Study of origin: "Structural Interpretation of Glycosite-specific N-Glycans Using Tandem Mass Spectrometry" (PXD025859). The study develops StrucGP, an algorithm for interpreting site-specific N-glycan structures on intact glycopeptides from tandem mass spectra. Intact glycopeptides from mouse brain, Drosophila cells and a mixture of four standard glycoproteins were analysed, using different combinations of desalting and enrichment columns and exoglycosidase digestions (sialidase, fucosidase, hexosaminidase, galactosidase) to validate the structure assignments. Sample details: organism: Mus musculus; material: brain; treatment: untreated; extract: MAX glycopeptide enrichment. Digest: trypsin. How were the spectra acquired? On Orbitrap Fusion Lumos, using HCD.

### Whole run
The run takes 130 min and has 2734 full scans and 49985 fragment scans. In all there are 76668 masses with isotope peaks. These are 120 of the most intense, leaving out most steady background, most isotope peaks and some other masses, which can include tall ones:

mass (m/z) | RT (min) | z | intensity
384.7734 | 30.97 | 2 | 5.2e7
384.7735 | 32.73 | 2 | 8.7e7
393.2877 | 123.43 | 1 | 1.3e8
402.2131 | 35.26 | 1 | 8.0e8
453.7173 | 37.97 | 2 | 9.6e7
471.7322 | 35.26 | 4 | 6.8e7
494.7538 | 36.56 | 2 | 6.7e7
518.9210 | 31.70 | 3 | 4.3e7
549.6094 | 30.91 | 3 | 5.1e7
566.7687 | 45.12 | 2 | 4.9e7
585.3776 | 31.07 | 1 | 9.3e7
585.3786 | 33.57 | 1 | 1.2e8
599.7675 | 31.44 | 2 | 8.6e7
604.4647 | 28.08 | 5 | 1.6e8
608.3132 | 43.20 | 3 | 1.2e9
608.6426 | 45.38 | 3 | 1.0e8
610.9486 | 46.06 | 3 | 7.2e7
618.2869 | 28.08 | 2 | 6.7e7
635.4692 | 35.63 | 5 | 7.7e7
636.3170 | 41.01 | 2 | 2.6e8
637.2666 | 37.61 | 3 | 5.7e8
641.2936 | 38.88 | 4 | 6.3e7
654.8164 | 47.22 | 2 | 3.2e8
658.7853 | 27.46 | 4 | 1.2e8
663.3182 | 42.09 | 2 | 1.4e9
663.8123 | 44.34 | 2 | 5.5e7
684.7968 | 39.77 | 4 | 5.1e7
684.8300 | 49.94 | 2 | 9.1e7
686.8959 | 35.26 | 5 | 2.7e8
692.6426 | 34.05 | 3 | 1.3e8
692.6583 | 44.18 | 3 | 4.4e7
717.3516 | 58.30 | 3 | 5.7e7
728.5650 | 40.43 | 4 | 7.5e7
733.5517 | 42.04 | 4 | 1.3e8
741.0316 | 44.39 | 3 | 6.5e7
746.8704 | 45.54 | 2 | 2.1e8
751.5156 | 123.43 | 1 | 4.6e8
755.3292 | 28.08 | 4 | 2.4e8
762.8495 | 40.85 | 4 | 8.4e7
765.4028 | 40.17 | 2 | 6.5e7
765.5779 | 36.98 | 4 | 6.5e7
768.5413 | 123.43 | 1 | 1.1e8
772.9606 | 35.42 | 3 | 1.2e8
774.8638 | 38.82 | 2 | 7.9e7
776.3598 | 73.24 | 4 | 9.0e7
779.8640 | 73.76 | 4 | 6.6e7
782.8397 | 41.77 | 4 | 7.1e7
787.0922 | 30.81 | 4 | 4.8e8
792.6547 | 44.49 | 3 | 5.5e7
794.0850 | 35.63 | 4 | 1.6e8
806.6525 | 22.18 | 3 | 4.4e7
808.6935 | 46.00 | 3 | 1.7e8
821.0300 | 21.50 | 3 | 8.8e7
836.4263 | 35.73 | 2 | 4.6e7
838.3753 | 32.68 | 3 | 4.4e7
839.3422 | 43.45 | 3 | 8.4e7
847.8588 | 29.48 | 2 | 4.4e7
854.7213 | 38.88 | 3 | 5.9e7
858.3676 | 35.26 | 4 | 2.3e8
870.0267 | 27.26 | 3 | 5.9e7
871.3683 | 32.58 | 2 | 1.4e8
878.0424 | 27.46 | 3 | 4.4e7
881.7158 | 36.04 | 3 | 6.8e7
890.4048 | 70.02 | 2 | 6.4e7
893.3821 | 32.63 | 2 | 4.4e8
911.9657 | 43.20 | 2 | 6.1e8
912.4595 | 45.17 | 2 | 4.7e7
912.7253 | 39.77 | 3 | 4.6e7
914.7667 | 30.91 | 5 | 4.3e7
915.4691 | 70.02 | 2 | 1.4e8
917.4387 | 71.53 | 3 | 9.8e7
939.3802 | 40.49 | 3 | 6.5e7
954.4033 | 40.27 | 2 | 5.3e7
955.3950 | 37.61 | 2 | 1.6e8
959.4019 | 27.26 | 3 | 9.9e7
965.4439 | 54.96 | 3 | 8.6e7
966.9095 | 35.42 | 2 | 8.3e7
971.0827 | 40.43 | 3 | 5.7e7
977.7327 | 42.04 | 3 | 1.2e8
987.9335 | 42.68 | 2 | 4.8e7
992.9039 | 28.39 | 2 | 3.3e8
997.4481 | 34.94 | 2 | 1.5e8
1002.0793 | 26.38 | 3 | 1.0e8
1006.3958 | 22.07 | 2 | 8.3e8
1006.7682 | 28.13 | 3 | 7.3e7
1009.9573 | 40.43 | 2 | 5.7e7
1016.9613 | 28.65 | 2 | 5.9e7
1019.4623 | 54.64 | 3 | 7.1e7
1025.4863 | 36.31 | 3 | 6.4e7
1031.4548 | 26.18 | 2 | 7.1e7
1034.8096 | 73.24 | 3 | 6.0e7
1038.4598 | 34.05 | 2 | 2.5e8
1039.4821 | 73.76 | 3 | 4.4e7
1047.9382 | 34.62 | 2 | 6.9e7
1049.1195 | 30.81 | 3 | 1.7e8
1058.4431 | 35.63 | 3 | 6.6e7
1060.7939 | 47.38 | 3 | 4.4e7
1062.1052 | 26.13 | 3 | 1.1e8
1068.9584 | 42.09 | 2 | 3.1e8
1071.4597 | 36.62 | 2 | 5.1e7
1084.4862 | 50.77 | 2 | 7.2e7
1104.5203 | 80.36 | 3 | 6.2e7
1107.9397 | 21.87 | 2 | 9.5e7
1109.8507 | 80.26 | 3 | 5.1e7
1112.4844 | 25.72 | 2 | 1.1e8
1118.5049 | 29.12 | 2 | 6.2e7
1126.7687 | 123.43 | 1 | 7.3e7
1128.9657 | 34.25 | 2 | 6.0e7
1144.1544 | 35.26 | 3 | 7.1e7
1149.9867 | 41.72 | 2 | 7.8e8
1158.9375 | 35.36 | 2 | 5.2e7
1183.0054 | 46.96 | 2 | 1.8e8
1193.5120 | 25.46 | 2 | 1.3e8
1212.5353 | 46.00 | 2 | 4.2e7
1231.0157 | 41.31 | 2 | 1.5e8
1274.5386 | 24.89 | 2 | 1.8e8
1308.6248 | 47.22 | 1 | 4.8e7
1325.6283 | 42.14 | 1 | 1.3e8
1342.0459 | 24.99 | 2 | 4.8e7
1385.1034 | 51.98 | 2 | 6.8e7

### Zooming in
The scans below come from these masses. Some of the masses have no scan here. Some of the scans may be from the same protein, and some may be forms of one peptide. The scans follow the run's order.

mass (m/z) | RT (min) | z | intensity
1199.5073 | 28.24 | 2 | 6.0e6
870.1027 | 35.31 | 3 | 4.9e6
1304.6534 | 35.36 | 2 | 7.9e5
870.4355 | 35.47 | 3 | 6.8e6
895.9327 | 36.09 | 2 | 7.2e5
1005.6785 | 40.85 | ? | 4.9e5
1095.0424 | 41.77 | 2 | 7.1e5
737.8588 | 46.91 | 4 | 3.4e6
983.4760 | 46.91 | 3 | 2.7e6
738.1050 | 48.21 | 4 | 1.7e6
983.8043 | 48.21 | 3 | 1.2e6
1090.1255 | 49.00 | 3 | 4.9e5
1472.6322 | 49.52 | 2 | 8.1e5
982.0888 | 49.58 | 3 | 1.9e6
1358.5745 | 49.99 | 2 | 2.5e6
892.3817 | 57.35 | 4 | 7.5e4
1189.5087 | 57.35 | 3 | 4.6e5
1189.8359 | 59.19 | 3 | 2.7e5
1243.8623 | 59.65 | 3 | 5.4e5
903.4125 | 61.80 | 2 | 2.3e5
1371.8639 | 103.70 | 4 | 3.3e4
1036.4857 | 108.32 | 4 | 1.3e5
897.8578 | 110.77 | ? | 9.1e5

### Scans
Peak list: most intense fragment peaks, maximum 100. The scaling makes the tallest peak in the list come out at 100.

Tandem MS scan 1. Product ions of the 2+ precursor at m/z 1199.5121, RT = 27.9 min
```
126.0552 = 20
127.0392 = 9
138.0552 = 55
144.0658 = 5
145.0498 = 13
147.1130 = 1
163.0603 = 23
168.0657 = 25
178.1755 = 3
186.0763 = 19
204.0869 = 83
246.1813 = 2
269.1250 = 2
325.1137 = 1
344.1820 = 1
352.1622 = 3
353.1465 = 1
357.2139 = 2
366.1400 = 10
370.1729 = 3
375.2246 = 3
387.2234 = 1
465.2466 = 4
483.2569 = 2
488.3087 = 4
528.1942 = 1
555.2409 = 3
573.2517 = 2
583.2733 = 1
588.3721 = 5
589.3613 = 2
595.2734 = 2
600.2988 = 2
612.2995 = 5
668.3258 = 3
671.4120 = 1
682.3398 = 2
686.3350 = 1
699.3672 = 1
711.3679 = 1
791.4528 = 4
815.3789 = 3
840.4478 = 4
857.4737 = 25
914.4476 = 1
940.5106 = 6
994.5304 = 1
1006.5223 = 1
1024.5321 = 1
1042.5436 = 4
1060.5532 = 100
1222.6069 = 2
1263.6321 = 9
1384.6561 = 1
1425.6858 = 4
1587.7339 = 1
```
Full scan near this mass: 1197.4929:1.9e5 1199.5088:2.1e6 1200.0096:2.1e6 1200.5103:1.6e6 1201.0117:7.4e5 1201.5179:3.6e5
Peak labels: none
Interpretation: none found

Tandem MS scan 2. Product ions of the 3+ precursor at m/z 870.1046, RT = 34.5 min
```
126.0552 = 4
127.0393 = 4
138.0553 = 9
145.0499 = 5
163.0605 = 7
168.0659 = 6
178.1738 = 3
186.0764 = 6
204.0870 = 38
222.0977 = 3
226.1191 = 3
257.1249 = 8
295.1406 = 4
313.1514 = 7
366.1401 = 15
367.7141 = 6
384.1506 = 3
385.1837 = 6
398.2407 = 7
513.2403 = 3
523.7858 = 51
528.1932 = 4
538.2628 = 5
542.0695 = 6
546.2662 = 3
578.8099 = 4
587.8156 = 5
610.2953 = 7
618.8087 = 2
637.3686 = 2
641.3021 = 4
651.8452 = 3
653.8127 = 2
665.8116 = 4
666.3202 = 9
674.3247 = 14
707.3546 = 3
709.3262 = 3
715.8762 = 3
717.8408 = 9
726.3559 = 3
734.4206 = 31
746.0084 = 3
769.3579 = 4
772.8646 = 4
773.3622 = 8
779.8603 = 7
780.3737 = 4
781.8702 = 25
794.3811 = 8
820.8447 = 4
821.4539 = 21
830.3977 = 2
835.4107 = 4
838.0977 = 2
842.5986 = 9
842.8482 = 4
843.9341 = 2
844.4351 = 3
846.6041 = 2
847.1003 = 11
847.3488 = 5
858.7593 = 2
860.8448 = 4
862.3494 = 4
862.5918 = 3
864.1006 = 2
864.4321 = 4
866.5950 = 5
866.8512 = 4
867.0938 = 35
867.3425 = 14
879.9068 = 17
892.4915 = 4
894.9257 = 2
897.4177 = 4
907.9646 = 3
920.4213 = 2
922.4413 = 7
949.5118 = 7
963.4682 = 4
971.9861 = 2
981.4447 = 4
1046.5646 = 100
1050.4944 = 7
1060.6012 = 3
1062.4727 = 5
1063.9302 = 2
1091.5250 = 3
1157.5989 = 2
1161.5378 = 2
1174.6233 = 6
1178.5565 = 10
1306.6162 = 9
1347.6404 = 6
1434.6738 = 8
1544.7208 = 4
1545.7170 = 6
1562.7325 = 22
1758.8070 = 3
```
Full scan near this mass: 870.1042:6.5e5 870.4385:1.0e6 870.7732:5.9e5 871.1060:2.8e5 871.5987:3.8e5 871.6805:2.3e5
Peak labels:
398.2407	y4+
637.3686	y7+
734.4206	y8+
367.7141	y8++
821.4539	y9+
892.4915	y10+
949.5118	y11+
1046.5646	y12+
523.7858	y12++
1174.6233	y13+
587.8156	y13++
651.8452	y14++
715.8762	y15++
843.9341	y17++
907.9646	y18++
971.9861	y19++
313.1514	b4+
538.2628	b6+
666.3202	b7+
794.3811	b8+
922.4413	b9+
1050.4944	b10+
1178.5565	b11+
1306.6162	b12+
1434.6738	b13+
1562.7325	b14+
1157.5989	y13-NH3+
578.8099	y13-H2O++
707.3546	y15-NH3++
295.1406	b4-H2O+
1161.5378	b11-NH3+
1544.7208	b14-H2O+
1545.7170	b14-NH3+
864.1006	precursor-H2O+++
864.4321	precursor-NH3+++
226.1191	int. PQ
257.1249	int. QQ
385.1837	int. QQQ
513.2403	int. QQQQ
610.2953	int. PQQQQ
844.4351	y17++ isotope
Interpretation: GGTPPQQQQQQQQQPGASPPAAPGPK
Probability: 0.99

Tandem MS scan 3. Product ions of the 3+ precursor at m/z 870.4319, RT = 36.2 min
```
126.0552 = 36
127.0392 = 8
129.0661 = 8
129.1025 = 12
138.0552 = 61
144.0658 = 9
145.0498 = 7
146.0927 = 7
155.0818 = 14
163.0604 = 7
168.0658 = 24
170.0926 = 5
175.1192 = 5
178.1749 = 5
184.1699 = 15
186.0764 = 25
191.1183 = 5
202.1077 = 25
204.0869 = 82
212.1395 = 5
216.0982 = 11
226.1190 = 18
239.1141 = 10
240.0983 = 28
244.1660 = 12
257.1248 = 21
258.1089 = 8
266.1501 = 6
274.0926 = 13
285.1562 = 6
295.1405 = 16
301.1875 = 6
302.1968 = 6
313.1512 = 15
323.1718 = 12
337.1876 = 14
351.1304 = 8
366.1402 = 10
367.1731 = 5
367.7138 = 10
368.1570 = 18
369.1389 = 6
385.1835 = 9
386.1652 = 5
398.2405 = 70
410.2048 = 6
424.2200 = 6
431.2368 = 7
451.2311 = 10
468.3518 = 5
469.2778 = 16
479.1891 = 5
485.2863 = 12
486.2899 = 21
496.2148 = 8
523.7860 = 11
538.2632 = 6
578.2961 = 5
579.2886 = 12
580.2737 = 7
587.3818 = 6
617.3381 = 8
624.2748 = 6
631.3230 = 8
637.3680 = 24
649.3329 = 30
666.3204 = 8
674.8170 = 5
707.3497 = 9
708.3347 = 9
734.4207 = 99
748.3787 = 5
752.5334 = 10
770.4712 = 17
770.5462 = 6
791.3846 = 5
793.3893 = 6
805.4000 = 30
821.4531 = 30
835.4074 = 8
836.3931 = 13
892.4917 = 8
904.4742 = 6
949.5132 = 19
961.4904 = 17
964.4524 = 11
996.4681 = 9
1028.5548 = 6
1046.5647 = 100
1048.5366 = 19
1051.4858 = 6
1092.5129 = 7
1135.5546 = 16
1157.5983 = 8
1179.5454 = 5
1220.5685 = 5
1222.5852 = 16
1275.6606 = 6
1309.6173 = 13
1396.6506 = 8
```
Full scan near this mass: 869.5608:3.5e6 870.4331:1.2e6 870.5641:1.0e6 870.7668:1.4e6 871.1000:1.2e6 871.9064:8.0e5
Peak labels:
244.1660	y2+
301.1875	y3+
398.2405	y4+
469.2778	y5+
637.3680	y7+
734.4207	y8+
367.7138	y8++
821.4531	y9+
892.4917	y10+
949.5132	y11+
1046.5647	y12+
523.7860	y12++
216.0982	b3+
313.1512	b4+
410.2048	b5+
538.2632	b6+
666.3204	b7+
1051.4858	b10+
1179.5454	b11+
129.1025	y1-H2O+
1028.5548	y12-H2O+
1157.5983	y13-NH3+
295.1405	b4-H2O+
285.1562	a4+
226.1190	int. PGA
266.1501	int. PPA
323.1718	int. PPQ
337.1876	int. PPAA
385.1835	int. QQQ
386.1652	int. QQQ(+0.98)
424.2200	int. TPPQ
451.2311	int. PPQQ
579.2886	int. PPQQQ
708.3347	int. PPQQQQ(+0.98)
Interpretation: GGTPPQQQQ(+0.98)QQQQQPGASPPAAPGPK
Probability: 0.30
Not ruled out: GGTPPQQQQQ(+0.98)QQQQPGASPPAAPGPK (prob. 0.30); GGTPPQQQ(+0.98)QQQQQQPGASPPAAPGPK (prob. 0.30)
The fragments leave the site open.

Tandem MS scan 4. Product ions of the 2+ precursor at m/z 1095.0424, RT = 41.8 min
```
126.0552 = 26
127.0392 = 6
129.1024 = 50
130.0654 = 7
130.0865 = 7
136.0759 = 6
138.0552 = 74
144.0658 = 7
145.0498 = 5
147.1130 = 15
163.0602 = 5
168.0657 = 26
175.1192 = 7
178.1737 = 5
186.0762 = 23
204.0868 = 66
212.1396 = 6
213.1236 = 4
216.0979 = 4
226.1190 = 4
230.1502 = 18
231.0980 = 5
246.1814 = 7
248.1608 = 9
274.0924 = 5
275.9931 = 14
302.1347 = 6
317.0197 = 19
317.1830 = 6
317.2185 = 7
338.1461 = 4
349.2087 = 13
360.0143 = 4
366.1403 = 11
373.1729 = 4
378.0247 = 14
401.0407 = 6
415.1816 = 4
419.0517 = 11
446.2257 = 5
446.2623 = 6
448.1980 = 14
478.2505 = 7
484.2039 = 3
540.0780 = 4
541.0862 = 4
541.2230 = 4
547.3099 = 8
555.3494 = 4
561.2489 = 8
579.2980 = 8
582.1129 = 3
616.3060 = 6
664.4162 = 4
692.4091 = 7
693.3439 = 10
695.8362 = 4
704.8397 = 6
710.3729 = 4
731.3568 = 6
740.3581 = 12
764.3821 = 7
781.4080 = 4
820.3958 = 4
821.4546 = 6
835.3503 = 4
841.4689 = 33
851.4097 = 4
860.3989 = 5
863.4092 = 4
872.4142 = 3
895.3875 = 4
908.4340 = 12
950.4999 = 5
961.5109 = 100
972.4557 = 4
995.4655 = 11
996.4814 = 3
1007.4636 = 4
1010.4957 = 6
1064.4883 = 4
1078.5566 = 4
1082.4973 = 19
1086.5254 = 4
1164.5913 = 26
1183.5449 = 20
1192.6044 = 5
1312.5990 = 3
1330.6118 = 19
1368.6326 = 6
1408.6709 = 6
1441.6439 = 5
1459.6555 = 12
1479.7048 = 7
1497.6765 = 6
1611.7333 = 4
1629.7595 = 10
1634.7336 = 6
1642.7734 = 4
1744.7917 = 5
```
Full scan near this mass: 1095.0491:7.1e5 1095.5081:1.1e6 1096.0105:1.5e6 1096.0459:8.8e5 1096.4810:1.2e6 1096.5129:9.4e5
Peak labels:
147.1130	y1+
246.1814	y2+
317.2185	y3+
446.2623	y4+
547.3099	y5+
710.3729	y6+
781.4080	y7+
1368.6326	y12+
1497.6765	y13+
1634.7336	y14+
555.3494	b5+
692.4091	b6+
821.4546	b7+
950.4999	b8+
1078.5566	b9+
1192.6044	b10+
1408.6709	b12+
704.8397	b12++
1479.7048	b13+
740.3581	b13++
1642.7734	b14+
872.4142	b15++
972.4557	b17++
129.1024	y1-H2O+
130.0865	y1-NH3+
693.3439	y6-NH3+
764.3821	y7-NH3+
695.8362	b12-H2O++
731.3568	b13-H2O++
863.4092	b15-H2O++
664.4162	a6+
1086.5254	precursor-NH3++
136.0759	Y immonium
Interpretation: KLLEAHEEQNSEAYTEAVK
Probability: 0.99

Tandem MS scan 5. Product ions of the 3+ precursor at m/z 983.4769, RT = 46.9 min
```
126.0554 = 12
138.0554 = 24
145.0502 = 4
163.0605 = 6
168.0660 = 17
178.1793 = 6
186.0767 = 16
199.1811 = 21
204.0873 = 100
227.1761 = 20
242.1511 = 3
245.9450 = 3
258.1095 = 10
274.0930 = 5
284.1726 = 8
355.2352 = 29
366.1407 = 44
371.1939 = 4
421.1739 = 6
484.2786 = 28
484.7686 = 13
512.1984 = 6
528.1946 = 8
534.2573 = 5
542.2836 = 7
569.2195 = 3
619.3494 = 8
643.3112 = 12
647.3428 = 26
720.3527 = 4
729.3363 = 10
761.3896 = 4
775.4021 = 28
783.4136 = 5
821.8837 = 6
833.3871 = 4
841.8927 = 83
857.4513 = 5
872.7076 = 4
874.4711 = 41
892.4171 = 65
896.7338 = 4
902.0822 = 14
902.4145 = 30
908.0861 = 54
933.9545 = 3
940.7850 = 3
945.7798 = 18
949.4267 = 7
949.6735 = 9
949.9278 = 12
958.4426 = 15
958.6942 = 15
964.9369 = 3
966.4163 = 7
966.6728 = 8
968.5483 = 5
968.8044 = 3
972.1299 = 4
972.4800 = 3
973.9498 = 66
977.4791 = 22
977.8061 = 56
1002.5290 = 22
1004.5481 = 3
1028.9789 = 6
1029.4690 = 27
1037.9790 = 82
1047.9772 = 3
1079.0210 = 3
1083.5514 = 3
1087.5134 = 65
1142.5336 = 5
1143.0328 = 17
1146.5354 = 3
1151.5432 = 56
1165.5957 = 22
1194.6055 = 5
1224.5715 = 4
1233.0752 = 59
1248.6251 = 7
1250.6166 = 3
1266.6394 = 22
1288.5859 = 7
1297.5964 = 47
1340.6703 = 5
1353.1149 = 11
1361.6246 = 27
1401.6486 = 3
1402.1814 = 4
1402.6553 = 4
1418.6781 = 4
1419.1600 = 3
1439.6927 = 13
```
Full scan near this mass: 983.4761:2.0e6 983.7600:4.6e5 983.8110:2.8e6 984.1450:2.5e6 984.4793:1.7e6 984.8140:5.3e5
Peak labels:
284.1726	y2+
783.4136	y7+
484.7686	y9++
1083.5514	y10+
542.2836	y10++
643.3112	y12++
729.3363	y14++
841.8927	y16++
892.4171	y17++
973.9498	y18++
1037.9790	y19++
1087.5134	y20++
1151.5432	y21++
1297.5964	y23++
1361.6246	y24++
908.0861	y24+++
945.7798	y25+++
227.1761	b2+
355.2352	b3+
484.2786	b4+
647.3428	b5+
775.4021	b6+
874.4711	b7+
1002.5290	b8+
1165.5957	b9+
1266.6394	b10+
1233.0752	b22++
1401.6486	b25++
833.3871	y16-NH3++
964.9369	y18-H2O++
1028.9789	y19-H2O++
1029.4690	y19-NH3++
1142.5336	y21-H2O++
1143.0328	y21-NH3++
1288.5859	y23-H2O++
1353.1149	y24-NH3++
857.4513	b7-NH3+
1248.6251	b10-H2O+
199.1811	a2+
619.3494	a5+
977.4791	precursor-H2O+++
977.8061	precursor-NH3+++
242.1511	int. LQ
258.1095	int. QE
371.1939	int. LQE
421.1739	int. QEY
534.2573	int. LQEY
Interpretation: ILQEYQVQYTPQGDSDDGKGNQTVHK
Probability: 0.99

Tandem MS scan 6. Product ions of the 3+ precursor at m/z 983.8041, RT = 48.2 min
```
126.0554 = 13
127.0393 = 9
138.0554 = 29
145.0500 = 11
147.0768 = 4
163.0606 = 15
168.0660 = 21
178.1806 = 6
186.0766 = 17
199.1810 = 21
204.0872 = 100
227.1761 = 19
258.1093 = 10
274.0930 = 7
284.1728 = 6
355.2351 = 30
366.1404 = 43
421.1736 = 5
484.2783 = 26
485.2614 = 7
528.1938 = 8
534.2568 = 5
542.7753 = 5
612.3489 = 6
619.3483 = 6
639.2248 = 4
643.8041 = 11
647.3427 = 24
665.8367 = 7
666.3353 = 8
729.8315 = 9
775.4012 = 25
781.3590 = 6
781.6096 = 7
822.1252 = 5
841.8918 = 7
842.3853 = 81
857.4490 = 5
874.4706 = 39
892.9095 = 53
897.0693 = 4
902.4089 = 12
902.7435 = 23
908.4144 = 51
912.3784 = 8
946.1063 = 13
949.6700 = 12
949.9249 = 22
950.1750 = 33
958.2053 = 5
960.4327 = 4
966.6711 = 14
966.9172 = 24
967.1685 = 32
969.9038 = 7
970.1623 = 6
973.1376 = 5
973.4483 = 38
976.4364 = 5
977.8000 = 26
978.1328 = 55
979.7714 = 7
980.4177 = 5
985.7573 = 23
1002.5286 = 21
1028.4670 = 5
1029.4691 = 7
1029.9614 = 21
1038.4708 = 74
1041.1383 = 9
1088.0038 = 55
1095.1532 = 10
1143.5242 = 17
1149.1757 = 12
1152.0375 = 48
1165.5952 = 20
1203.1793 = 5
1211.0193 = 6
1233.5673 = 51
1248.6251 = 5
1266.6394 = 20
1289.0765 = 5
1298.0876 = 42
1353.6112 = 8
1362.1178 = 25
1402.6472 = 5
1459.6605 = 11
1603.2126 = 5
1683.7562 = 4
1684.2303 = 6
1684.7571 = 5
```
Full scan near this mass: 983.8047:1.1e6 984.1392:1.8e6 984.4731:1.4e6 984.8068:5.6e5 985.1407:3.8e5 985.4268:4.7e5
Relative to scan 5, this peptide measures about 0.98 Da heavier. Shared peaks include that scan's b4+, b5+, b6+, b7+, b8+, b9+, b10+ and y2+. Shifted by that mass, divided by the ion's charge: scan 5's b22++ to 1233.5673, y9++ to 485.2614, y10++ to 542.7753, y12++ to 643.8041, y14++ to 729.8315.
Peak labels:
284.1728	y2+
612.3489	y5+
485.2614	y9++
542.7753	y10++
643.8041	y12++
729.8315	y14++
1683.7562	y16+
842.3853	y16++
892.9095	y17++
1038.4708	y19++
1088.0038	y20++
1152.0375	y21++
1298.0876	y23++
1362.1178	y24++
908.4144	y24+++
946.1063	y25+++
227.1761	b2+
355.2351	b3+
484.2783	b4+
647.3427	b5+
775.4012	b6+
874.4706	b7+
1002.5286	b8+
1165.5952	b9+
1266.6394	b10+
1233.5673	b22++
534.2568	y10-NH3++
1029.4691	y19-H2O++
1029.9614	y19-NH3++
1143.5242	y21-NH3++
1289.0765	y23-H2O++
1353.6112	y24-NH3++
857.4490	b7-NH3+
1248.6251	b10-H2O+
199.1810	a2+
619.3483	a5+
977.8000	precursor-H2O+++
978.1328	precursor-NH3+++
258.1093	int. QE
421.1736	int. QEY
1684.7571	y16+ isotope
Interpretation: ILQEYQVQYTPQGDSDDGKGN(+0.98)QTVHK
Probability: 0.90

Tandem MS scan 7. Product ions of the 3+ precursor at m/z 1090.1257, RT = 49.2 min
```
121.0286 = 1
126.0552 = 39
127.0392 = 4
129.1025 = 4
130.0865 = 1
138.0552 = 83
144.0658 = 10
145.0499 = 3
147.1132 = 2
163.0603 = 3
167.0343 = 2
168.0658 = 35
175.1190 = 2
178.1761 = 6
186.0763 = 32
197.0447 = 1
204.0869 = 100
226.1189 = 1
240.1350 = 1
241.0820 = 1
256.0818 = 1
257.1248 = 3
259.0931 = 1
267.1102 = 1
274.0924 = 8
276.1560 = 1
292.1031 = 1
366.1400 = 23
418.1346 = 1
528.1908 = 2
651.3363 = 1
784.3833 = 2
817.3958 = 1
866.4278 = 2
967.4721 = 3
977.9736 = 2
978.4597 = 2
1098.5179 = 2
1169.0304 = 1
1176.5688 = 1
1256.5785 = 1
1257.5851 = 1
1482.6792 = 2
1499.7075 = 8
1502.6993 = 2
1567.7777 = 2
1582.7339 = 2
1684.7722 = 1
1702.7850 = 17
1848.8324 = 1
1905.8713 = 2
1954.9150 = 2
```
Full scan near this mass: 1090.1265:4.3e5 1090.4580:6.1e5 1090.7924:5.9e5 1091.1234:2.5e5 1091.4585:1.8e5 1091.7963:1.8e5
Peak labels:
147.1132	y1+
276.1560	y2+
651.3363	y5+
866.4278	y7+
967.4721	y8+
1098.5179	y9+
129.1025	y1-H2O+
130.0865	y1-NH3+
138.0552	oxonium HexNAc fragment
144.0658	oxonium HexNAc fragment
168.0658	oxonium HexNAc-2H2O
186.0763	oxonium HexNAc-H2O
204.0869	oxonium HexNAc
366.1400	oxonium HexHexNAc
528.1908	oxonium Hex2HexNAc
1499.7075	Y0+
1702.7850	Y1+
1848.8324	Y1+Fuc+
1905.8713	Y2+
Interpretation: SISNMTSQEFVEK, glycosylated (about 1769 Da of glycan, composition uncertain)
Probability: 0.90

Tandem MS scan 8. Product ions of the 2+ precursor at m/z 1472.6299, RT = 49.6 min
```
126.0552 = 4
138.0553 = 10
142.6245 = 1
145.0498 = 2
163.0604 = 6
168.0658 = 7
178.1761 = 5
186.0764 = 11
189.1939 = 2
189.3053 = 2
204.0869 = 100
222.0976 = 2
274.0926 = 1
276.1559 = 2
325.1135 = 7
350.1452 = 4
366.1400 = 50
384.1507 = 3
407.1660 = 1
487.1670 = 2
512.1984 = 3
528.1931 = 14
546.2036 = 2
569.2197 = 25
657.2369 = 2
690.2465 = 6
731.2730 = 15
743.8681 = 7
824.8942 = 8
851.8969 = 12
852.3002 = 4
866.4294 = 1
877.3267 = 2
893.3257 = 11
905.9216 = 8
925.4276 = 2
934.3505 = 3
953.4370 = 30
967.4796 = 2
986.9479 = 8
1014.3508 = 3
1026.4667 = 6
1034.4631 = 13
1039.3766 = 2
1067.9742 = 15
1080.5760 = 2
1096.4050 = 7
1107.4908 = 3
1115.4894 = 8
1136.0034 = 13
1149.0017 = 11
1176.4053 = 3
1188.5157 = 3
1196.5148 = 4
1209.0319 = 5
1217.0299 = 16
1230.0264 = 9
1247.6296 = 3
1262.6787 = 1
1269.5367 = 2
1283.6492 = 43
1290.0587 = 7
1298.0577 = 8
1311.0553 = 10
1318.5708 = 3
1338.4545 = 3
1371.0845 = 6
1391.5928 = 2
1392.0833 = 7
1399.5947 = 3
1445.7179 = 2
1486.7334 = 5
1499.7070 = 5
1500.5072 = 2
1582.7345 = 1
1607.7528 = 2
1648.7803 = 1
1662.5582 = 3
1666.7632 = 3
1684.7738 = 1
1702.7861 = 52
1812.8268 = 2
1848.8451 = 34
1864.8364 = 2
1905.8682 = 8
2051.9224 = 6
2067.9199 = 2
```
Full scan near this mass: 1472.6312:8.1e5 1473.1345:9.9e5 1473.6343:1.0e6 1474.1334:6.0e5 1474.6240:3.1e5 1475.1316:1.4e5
Peak labels:
276.1559	y2+
866.4294	y7+
967.4796	y8+
1107.4908	b10-H2O+
138.0553	oxonium HexNAc fragment
168.0658	oxonium HexNAc-2H2O
186.0764	oxonium HexNAc-H2O
204.0869	oxonium HexNAc
366.1400	oxonium HexHexNAc
512.1984	oxonium HexHexNAcFuc
528.1931	oxonium Hex2HexNAc
851.8969	Y1++
953.4370	Y2++
1026.4667	Y2+Fuc++
1034.4631	Y3++
1115.4894	Y4++
1196.5148	Y5++
1499.7070	Y0+
1702.7861	Y1+
1848.8451	Y1+Fuc+
1905.8682	Y2+
2051.9224	Y2+Fuc+
2067.9199	Y3+
Interpretation: SISN(+1444.53)MTSQEFVEK
Probability: 0.90

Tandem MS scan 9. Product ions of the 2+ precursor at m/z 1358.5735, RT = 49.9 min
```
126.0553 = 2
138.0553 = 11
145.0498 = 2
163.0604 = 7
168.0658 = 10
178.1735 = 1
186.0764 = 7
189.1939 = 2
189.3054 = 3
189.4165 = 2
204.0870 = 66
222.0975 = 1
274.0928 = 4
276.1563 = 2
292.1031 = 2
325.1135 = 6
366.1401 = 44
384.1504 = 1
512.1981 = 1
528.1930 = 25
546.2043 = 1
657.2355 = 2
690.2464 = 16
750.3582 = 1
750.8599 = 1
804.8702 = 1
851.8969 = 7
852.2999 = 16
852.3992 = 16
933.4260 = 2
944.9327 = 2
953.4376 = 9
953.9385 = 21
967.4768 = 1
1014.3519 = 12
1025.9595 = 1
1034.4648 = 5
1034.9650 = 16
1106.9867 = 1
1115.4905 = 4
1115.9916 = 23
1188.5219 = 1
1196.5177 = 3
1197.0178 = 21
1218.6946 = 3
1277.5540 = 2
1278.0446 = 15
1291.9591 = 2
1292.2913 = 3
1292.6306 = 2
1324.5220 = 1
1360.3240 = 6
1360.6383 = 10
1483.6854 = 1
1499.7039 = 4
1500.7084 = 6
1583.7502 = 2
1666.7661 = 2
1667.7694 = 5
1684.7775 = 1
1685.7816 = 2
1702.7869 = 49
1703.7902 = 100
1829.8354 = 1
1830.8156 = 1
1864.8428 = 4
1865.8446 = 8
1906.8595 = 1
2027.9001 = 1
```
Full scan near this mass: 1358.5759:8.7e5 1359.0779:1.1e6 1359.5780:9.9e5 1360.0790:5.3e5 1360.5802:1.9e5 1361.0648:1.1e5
Peak labels: none
Interpretation: none found

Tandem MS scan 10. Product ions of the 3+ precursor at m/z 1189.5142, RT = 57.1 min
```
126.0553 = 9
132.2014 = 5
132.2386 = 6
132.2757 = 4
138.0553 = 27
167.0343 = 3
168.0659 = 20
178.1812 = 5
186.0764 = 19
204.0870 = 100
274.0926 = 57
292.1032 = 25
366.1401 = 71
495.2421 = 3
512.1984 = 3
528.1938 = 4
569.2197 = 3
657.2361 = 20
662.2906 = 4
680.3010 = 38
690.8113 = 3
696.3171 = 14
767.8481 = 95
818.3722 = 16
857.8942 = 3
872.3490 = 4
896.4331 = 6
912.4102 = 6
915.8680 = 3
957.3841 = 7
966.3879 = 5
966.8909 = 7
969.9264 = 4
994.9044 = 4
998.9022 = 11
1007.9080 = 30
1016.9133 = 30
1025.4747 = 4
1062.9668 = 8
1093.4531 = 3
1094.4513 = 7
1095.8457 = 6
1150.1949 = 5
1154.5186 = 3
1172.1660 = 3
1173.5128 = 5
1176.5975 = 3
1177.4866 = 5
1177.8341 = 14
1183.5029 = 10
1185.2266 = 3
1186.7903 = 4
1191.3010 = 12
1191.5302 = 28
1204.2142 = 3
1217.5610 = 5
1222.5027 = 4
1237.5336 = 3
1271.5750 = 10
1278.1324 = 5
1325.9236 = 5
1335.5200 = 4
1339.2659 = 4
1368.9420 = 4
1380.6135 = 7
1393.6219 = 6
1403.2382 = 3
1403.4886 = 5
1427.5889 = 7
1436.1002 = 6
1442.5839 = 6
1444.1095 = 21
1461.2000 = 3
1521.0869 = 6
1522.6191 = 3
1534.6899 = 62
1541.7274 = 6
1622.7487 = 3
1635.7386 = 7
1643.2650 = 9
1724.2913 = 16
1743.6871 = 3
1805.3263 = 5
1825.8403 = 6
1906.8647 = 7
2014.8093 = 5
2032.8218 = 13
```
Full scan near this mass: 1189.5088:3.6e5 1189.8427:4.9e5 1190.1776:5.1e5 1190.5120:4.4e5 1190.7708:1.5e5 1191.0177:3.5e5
Peak labels:
495.2421	y5+
696.3171	y7+
896.4331	y9+
1025.4747	y10+
1154.5186	y11+
1380.6135	y13+
690.8113	y13++
1534.6899	y15+
767.8481	y15++
1635.7386	y16+
818.3722	y16++
912.4102	y18++
969.9264	y19++
1062.9668	y20++
1237.5336	y23++
1444.1095	y27++
680.3010	b6+
1093.4531	b10+
1222.5027	b11+
1442.5839	b13+
1743.6871	b15+
872.3490	b15++
915.8680	b16++
966.3879	b17++
2032.8218	b18+
1016.9133	b18++
1436.1002	b26++
662.2906	b6-H2O+
957.3841	b17-H2O++
2014.8093	b18-H2O+
1007.9080	b18-H2O++
1427.5889	b26-NH3++
1183.5029	precursor-H2O+++
966.8909	b17++ isotope
Interpretation: EHQEGVPNSDEGYWDSTTPGPEEESISNSSSSK
Probability: 0.90

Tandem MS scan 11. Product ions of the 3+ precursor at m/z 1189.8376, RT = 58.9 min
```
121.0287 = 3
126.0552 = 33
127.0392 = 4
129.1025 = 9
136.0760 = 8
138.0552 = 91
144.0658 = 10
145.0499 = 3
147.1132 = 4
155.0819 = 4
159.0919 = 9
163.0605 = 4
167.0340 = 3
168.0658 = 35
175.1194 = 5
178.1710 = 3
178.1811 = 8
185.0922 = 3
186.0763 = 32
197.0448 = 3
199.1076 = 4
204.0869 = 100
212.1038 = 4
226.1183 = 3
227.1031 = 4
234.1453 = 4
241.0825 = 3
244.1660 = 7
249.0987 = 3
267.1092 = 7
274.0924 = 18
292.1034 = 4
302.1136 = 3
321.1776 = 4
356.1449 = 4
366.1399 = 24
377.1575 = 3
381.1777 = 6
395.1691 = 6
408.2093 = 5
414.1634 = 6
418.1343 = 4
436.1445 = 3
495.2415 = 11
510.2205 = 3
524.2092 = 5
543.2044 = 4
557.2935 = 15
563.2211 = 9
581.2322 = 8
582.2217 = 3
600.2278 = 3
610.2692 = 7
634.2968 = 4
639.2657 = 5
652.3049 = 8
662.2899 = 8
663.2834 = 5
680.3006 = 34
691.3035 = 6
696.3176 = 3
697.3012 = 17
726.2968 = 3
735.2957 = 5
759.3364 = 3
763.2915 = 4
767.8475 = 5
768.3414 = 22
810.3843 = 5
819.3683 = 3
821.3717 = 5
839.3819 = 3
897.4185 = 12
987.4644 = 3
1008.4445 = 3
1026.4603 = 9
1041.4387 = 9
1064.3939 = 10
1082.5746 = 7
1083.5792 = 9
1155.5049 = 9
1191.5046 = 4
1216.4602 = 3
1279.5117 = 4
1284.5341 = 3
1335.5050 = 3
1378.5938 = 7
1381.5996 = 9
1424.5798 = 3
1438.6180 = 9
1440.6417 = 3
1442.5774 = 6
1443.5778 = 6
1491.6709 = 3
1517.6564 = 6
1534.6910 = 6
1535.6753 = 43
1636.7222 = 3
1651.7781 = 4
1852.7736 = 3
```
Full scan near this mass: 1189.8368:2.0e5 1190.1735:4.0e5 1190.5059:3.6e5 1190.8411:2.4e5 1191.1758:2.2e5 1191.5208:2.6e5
Against scan 10, the neutral mass is about 0.97 Da heavier. The peaks in common include scan 10's b6+, b13+ and y5+. Shifted by that mass: scan 10's y7+ to 697.3012, y9+ to 897.4185, y10+ to 1026.4603, y11+ to 1155.5049, y13+ to 1381.5996.
Peak labels:
147.1132	y1+
234.1453	y2+
321.1776	y3+
408.2093	y4+
495.2415	y5+
610.2692	y6+
697.3012	y7+
810.3843	y8+
897.4185	y9+
1026.4603	y10+
1155.5049	y11+
1381.5996	y13+
691.3035	y13++
1438.6180	y14+
1535.6753	y15+
768.3414	y15++
1636.7222	y16+
267.1092	b2+
395.1691	b3+
524.2092	b4+
581.2322	b5+
680.3006	b6+
1279.5117	b12+
1442.5774	b13+
129.1025	y1-H2O+
1008.4445	y10-H2O+
1517.6564	y15-H2O+
249.0987	b2-H2O+
377.1575	b3-H2O+
563.2211	b5-H2O+
662.2899	b6-H2O+
759.3364	b7-H2O+
1424.5798	b13-H2O+
652.3049	a6+
356.1449	int. PEE
381.1777	int. PGPE
414.1634	int. PNSD
510.2205	int. PGPEE
543.2044	int. PNSDE
600.2278	int. PNSDEG
639.2657	int. PGPEEE
136.0760	Y immonium
159.0919	W immonium
1443.5778	b13+ isotope
Interpretation: EHQEGVPNSDEGYWDSTTPGPEEESISN(+0.98)SSSSK
Probability: 0.99

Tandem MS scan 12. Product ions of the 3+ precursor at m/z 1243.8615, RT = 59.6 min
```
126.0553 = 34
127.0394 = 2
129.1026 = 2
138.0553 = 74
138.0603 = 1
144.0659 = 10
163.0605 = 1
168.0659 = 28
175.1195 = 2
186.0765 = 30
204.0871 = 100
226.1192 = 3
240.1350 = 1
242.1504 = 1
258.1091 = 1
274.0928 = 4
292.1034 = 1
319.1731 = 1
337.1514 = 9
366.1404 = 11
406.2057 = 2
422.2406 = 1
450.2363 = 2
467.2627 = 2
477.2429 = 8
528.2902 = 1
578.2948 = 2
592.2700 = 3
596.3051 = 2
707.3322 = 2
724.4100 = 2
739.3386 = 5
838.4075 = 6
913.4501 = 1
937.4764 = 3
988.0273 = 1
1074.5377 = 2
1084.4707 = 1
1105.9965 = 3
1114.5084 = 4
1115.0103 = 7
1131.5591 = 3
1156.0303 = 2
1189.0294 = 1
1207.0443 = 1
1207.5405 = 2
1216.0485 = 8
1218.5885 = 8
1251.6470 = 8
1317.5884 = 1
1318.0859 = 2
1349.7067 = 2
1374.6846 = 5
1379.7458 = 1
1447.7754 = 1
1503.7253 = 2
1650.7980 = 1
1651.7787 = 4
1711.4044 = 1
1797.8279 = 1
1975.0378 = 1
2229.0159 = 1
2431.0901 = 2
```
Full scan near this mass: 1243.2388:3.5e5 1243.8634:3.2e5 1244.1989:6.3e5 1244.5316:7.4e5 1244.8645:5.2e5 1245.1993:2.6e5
Peak labels:
175.1195	y1+
319.1731	y3+
406.2057	y4+
477.2429	y5+
592.2700	y6+
739.3386	y7+
838.4075	y8+
937.4764	y9+
1074.5377	y10+
1131.5591	y11+
1218.5885	y12+
1374.6846	y14+
1503.7253	y15+
1650.7980	y16+
138.0553	oxonium HexNAc fragment
144.0659	oxonium HexNAc fragment
168.0659	oxonium HexNAc-2H2O
186.0765	oxonium HexNAc-H2O
204.0871	oxonium HexNAc
366.1404	oxonium HexHexNAc
1216.0485	Y1++
1317.5884	Y2++
2431.0901	Y1+
1318.0859	Y2++ isotope
Interpretation: AMNSSSFEGVSGHVVFDASGSR plus an N-glycan near 1502 Da; its composition is open
Probability: 0.90

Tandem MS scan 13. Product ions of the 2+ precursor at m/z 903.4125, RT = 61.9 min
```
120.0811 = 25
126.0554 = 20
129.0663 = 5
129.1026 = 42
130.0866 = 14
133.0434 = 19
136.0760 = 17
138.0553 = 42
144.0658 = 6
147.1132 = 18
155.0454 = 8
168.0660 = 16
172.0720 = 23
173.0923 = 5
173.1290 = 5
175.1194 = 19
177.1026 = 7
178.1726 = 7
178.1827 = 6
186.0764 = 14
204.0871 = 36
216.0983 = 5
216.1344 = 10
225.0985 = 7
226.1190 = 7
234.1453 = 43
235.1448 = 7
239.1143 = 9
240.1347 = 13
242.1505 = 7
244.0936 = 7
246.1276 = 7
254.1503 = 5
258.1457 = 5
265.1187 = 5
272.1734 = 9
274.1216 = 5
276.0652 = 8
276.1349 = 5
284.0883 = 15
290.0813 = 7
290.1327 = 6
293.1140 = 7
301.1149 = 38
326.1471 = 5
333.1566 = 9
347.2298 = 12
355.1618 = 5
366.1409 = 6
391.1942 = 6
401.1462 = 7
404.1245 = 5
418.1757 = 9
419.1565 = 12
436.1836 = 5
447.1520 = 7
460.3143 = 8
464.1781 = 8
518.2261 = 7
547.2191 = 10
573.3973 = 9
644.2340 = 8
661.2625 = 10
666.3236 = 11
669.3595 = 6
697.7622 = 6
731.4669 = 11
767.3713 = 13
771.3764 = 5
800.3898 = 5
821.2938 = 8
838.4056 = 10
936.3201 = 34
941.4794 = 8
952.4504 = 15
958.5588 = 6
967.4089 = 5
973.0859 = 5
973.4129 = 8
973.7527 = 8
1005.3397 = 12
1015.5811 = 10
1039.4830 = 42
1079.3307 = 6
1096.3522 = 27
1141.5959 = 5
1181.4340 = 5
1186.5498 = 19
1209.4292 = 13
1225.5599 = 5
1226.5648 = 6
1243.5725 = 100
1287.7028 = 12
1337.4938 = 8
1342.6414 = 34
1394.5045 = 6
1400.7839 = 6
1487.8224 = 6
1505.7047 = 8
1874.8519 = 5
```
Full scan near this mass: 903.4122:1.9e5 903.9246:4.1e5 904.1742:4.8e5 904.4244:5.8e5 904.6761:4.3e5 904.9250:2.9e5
Peak labels:
175.1194	y1+
391.1942	y3+
666.3236	y5+
767.3713	y6+
838.4056	y7+
952.4504	y8+
1039.4830	y9+
1186.5498	y10+
1243.5725	y11+
1342.6414	y12+
1505.7047	y13+
172.0720	b2+
301.1149	b3+
464.1781	b4+
1225.5599	y11-H2O+
155.0454	b2-NH3+
284.0883	b3-NH3+
447.1520	b4-NH3+
436.1836	a4+
120.0811	F immonium
136.0760	Y immonium
1226.5648	y11-H2O+ isotope
Interpretation: GNEYVGFSNATFQSER
Probability: 0.99

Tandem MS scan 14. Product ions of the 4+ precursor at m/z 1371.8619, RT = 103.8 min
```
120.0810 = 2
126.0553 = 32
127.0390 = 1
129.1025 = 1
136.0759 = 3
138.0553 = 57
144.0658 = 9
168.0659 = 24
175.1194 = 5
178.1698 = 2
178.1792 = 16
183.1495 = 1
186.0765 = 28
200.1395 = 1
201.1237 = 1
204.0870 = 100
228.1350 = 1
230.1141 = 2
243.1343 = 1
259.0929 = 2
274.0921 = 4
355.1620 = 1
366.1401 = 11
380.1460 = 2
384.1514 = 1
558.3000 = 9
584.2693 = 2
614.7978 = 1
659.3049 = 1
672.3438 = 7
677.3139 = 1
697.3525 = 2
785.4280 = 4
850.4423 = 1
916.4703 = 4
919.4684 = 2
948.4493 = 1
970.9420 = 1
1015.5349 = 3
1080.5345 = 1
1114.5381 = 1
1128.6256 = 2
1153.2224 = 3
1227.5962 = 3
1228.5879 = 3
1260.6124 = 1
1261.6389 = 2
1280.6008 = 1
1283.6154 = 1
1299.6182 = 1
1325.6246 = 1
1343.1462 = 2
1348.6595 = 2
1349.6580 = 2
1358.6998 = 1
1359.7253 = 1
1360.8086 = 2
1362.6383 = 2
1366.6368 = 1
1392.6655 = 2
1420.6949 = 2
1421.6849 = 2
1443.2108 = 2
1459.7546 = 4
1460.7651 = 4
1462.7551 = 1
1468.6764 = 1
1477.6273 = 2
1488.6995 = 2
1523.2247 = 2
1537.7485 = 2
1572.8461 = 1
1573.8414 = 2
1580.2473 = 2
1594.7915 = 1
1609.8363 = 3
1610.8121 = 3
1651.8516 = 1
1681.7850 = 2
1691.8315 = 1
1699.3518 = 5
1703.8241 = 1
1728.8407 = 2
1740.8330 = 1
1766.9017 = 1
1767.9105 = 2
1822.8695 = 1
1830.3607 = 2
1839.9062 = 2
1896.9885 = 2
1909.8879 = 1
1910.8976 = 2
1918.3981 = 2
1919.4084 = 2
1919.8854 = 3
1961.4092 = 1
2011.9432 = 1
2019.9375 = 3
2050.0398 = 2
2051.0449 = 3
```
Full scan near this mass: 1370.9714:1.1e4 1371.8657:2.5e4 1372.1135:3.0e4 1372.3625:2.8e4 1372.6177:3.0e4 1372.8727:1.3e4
Peak labels:
175.1194	y1+
558.3000	y5+
672.3438	y6+
785.4280	y7+
916.4703	y8+
1015.5349	y9+
1128.6256	y10+
1358.6998	y12+
1459.7546	y13+
1572.8461	y14+
1766.9017	y16+
1343.1462	y24++
1392.6655	y25++
1443.2108	y26++
1523.2247	y27++
1580.2473	y28++
1728.8407	y31++
380.1460	b3+
677.3139	b6+
659.3049	b6-H2O+
138.0553	oxonium HexNAc fragment
144.0658	oxonium HexNAc fragment
168.0659	oxonium HexNAc-2H2O
186.0765	oxonium HexNAc-H2O
204.0870	oxonium HexNAc
366.1401	oxonium HexHexNAc
1468.6764	Y3+++
1918.3981	Y0++
2019.9375	Y1++
200.1395	int. IN-CO
201.1237	int. SI
228.1350	int. IN
243.1343	int. EI
259.0929	int. EE
136.0759	Y immonium
1460.7651	y13+ isotope
1573.8414	y14+ isotope
1767.9105	y16+ isotope
Interpretation: TYDPSINC(+57.02)TVEEMTEAVEGHITTEIVMLNPANTR, glycosylated (about 1648 Da of glycan, composition uncertain), taking the precursor as the M+1 isotope peak
Probability: 0.90

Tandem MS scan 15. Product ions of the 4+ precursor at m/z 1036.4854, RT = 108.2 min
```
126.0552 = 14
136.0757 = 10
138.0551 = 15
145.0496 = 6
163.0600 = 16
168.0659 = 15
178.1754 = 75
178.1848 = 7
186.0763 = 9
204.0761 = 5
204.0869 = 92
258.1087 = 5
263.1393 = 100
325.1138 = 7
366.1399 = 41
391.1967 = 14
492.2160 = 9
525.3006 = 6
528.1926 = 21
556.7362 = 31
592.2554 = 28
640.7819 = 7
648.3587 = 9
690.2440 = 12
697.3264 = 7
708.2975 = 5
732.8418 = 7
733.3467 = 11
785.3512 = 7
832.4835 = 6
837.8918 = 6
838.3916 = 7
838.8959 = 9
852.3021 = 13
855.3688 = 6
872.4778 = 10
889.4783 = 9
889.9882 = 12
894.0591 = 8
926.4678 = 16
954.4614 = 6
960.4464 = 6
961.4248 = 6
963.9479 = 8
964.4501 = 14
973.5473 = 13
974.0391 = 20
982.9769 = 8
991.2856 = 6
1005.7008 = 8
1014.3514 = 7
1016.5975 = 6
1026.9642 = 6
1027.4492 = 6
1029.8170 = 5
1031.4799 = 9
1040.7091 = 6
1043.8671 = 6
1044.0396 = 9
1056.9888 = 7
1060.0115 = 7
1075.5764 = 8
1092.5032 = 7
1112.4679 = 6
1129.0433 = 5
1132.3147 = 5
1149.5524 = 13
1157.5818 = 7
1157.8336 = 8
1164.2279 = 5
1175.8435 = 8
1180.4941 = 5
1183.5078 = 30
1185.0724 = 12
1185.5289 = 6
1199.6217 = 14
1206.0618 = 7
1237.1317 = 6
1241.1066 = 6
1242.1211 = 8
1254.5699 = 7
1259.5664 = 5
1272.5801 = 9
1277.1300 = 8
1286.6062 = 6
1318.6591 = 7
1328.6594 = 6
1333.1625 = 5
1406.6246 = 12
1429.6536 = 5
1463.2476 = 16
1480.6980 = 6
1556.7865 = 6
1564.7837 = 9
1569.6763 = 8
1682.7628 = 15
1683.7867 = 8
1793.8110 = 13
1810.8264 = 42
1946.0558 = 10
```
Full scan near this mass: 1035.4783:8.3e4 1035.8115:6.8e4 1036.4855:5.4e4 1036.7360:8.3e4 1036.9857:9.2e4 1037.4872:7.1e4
Peak labels:
708.2975	b7+
855.3688	b8+
492.2160	b9++
1112.4679	b10+
556.7362	b10++
1183.5078	b11+
592.2554	b11++
640.7819	b12++
697.3264	b13++
732.8418	b14++
963.9479	b18++
1056.9888	b19++
1092.5032	b20++
1241.1066	b23++
1333.1625	b25++
138.0551	oxonium HexNAc fragment
168.0659	oxonium HexNAc-2H2O
186.0763	oxonium HexNAc-H2O
204.0869	oxonium HexNAc
366.1399	oxonium HexHexNAc
528.1926	oxonium Hex2HexNAc
1463.2476	Y0++
1564.7837	Y1++
136.0757	Y immonium
733.3467	b14++ isotope
964.4501	b18++ isotope
Interpretation: HPEETGGFQEAPLAYDAIWALALALN(+1216.42)K via the M+1 peak
Probability: 0.90

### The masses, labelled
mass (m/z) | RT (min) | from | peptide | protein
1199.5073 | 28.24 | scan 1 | unknown | -
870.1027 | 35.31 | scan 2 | GGTPPQQQQQQQQQPGASPPAAPGPK | Gls
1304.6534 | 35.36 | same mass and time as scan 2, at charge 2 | GGTPPQQQQQQQQQPGASPPAAPGPK | Gls
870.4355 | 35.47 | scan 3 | GGTPPQQQQ(+0.98)QQQQQPGASPPAAPGPK (site uncertain) | Gls
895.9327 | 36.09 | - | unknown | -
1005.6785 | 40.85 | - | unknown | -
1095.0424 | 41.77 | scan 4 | KLLEAHEEQNSEAYTEAVK | Napb
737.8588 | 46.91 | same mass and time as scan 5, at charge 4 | ILQEYQVQYTPQGDSDDGKGNQTVHK | Gls
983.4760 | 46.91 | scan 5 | ILQEYQVQYTPQGDSDDGKGNQTVHK | Gls
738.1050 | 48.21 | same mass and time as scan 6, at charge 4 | ILQEYQVQYTPQGDSDDGKGN(+0.98)QTVHK | Gls
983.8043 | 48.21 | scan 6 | ILQEYQVQYTPQGDSDDGKGN(+0.98)QTVHK | Gls
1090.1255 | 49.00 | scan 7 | SISNMTSQEFVEK plus an N-glycan near 1769 Da; its composition is open | Gabbr1
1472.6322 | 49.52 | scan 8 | SISN(+1444.53)MTSQEFVEK | Gabbr1
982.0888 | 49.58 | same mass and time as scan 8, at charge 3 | SISN(+1444.53)MTSQEFVEK | Gabbr1
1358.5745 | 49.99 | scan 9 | unknown | -
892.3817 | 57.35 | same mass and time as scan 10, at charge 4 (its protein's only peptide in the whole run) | EHQEGVPNSDEGYWDSTTPGPEEESISNSSSSK | Amer2 (rests on one peptide)
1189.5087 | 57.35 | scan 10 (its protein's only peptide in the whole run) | EHQEGVPNSDEGYWDSTTPGPEEESISNSSSSK | Amer2 (rests on one peptide)
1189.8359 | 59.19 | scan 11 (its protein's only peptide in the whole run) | EHQEGVPNSDEGYWDSTTPGPEEESISN(+0.98)SSSSK | Amer2 (rests on one peptide)
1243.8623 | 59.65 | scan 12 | AMNSSSFEGVSGHVVFDASGSR plus an N-glycan near 1502 Da; its composition is open | Gabbr1
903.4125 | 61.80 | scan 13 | GNEYVGFSNATFQSER | Gls
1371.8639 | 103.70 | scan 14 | TYDPSINC(+57.02)TVEEMTEAVEGHITTEIVMLNPANTR with an N-glycan of about 1648 Da, composition not settled, taking the precursor as the M+1 isotope peak | Gabbr1
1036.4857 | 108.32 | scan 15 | HPEETGGFQEAPLAYDAIWALALALN(+1216.42)K via the M+1 peak | Gabbr1
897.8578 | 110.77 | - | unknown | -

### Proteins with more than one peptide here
- Scans 2, 3, 5, 6 and 13: 3 peptides of Glutaminase kidney isoform, mitochondrial (Gls, D3Z7P3). These scans cover residues 86-111, 372-387 and 643-668 of its 674 residues.
- Scans 7, 8, 12, 14 and 15: 4 peptides of Gamma-aminobutyric acid type B receptor subunit 1 (Gabbr1, Q9WV18). These scans cover residues 402-448, 456-482 and 511-532 of its 960 residues.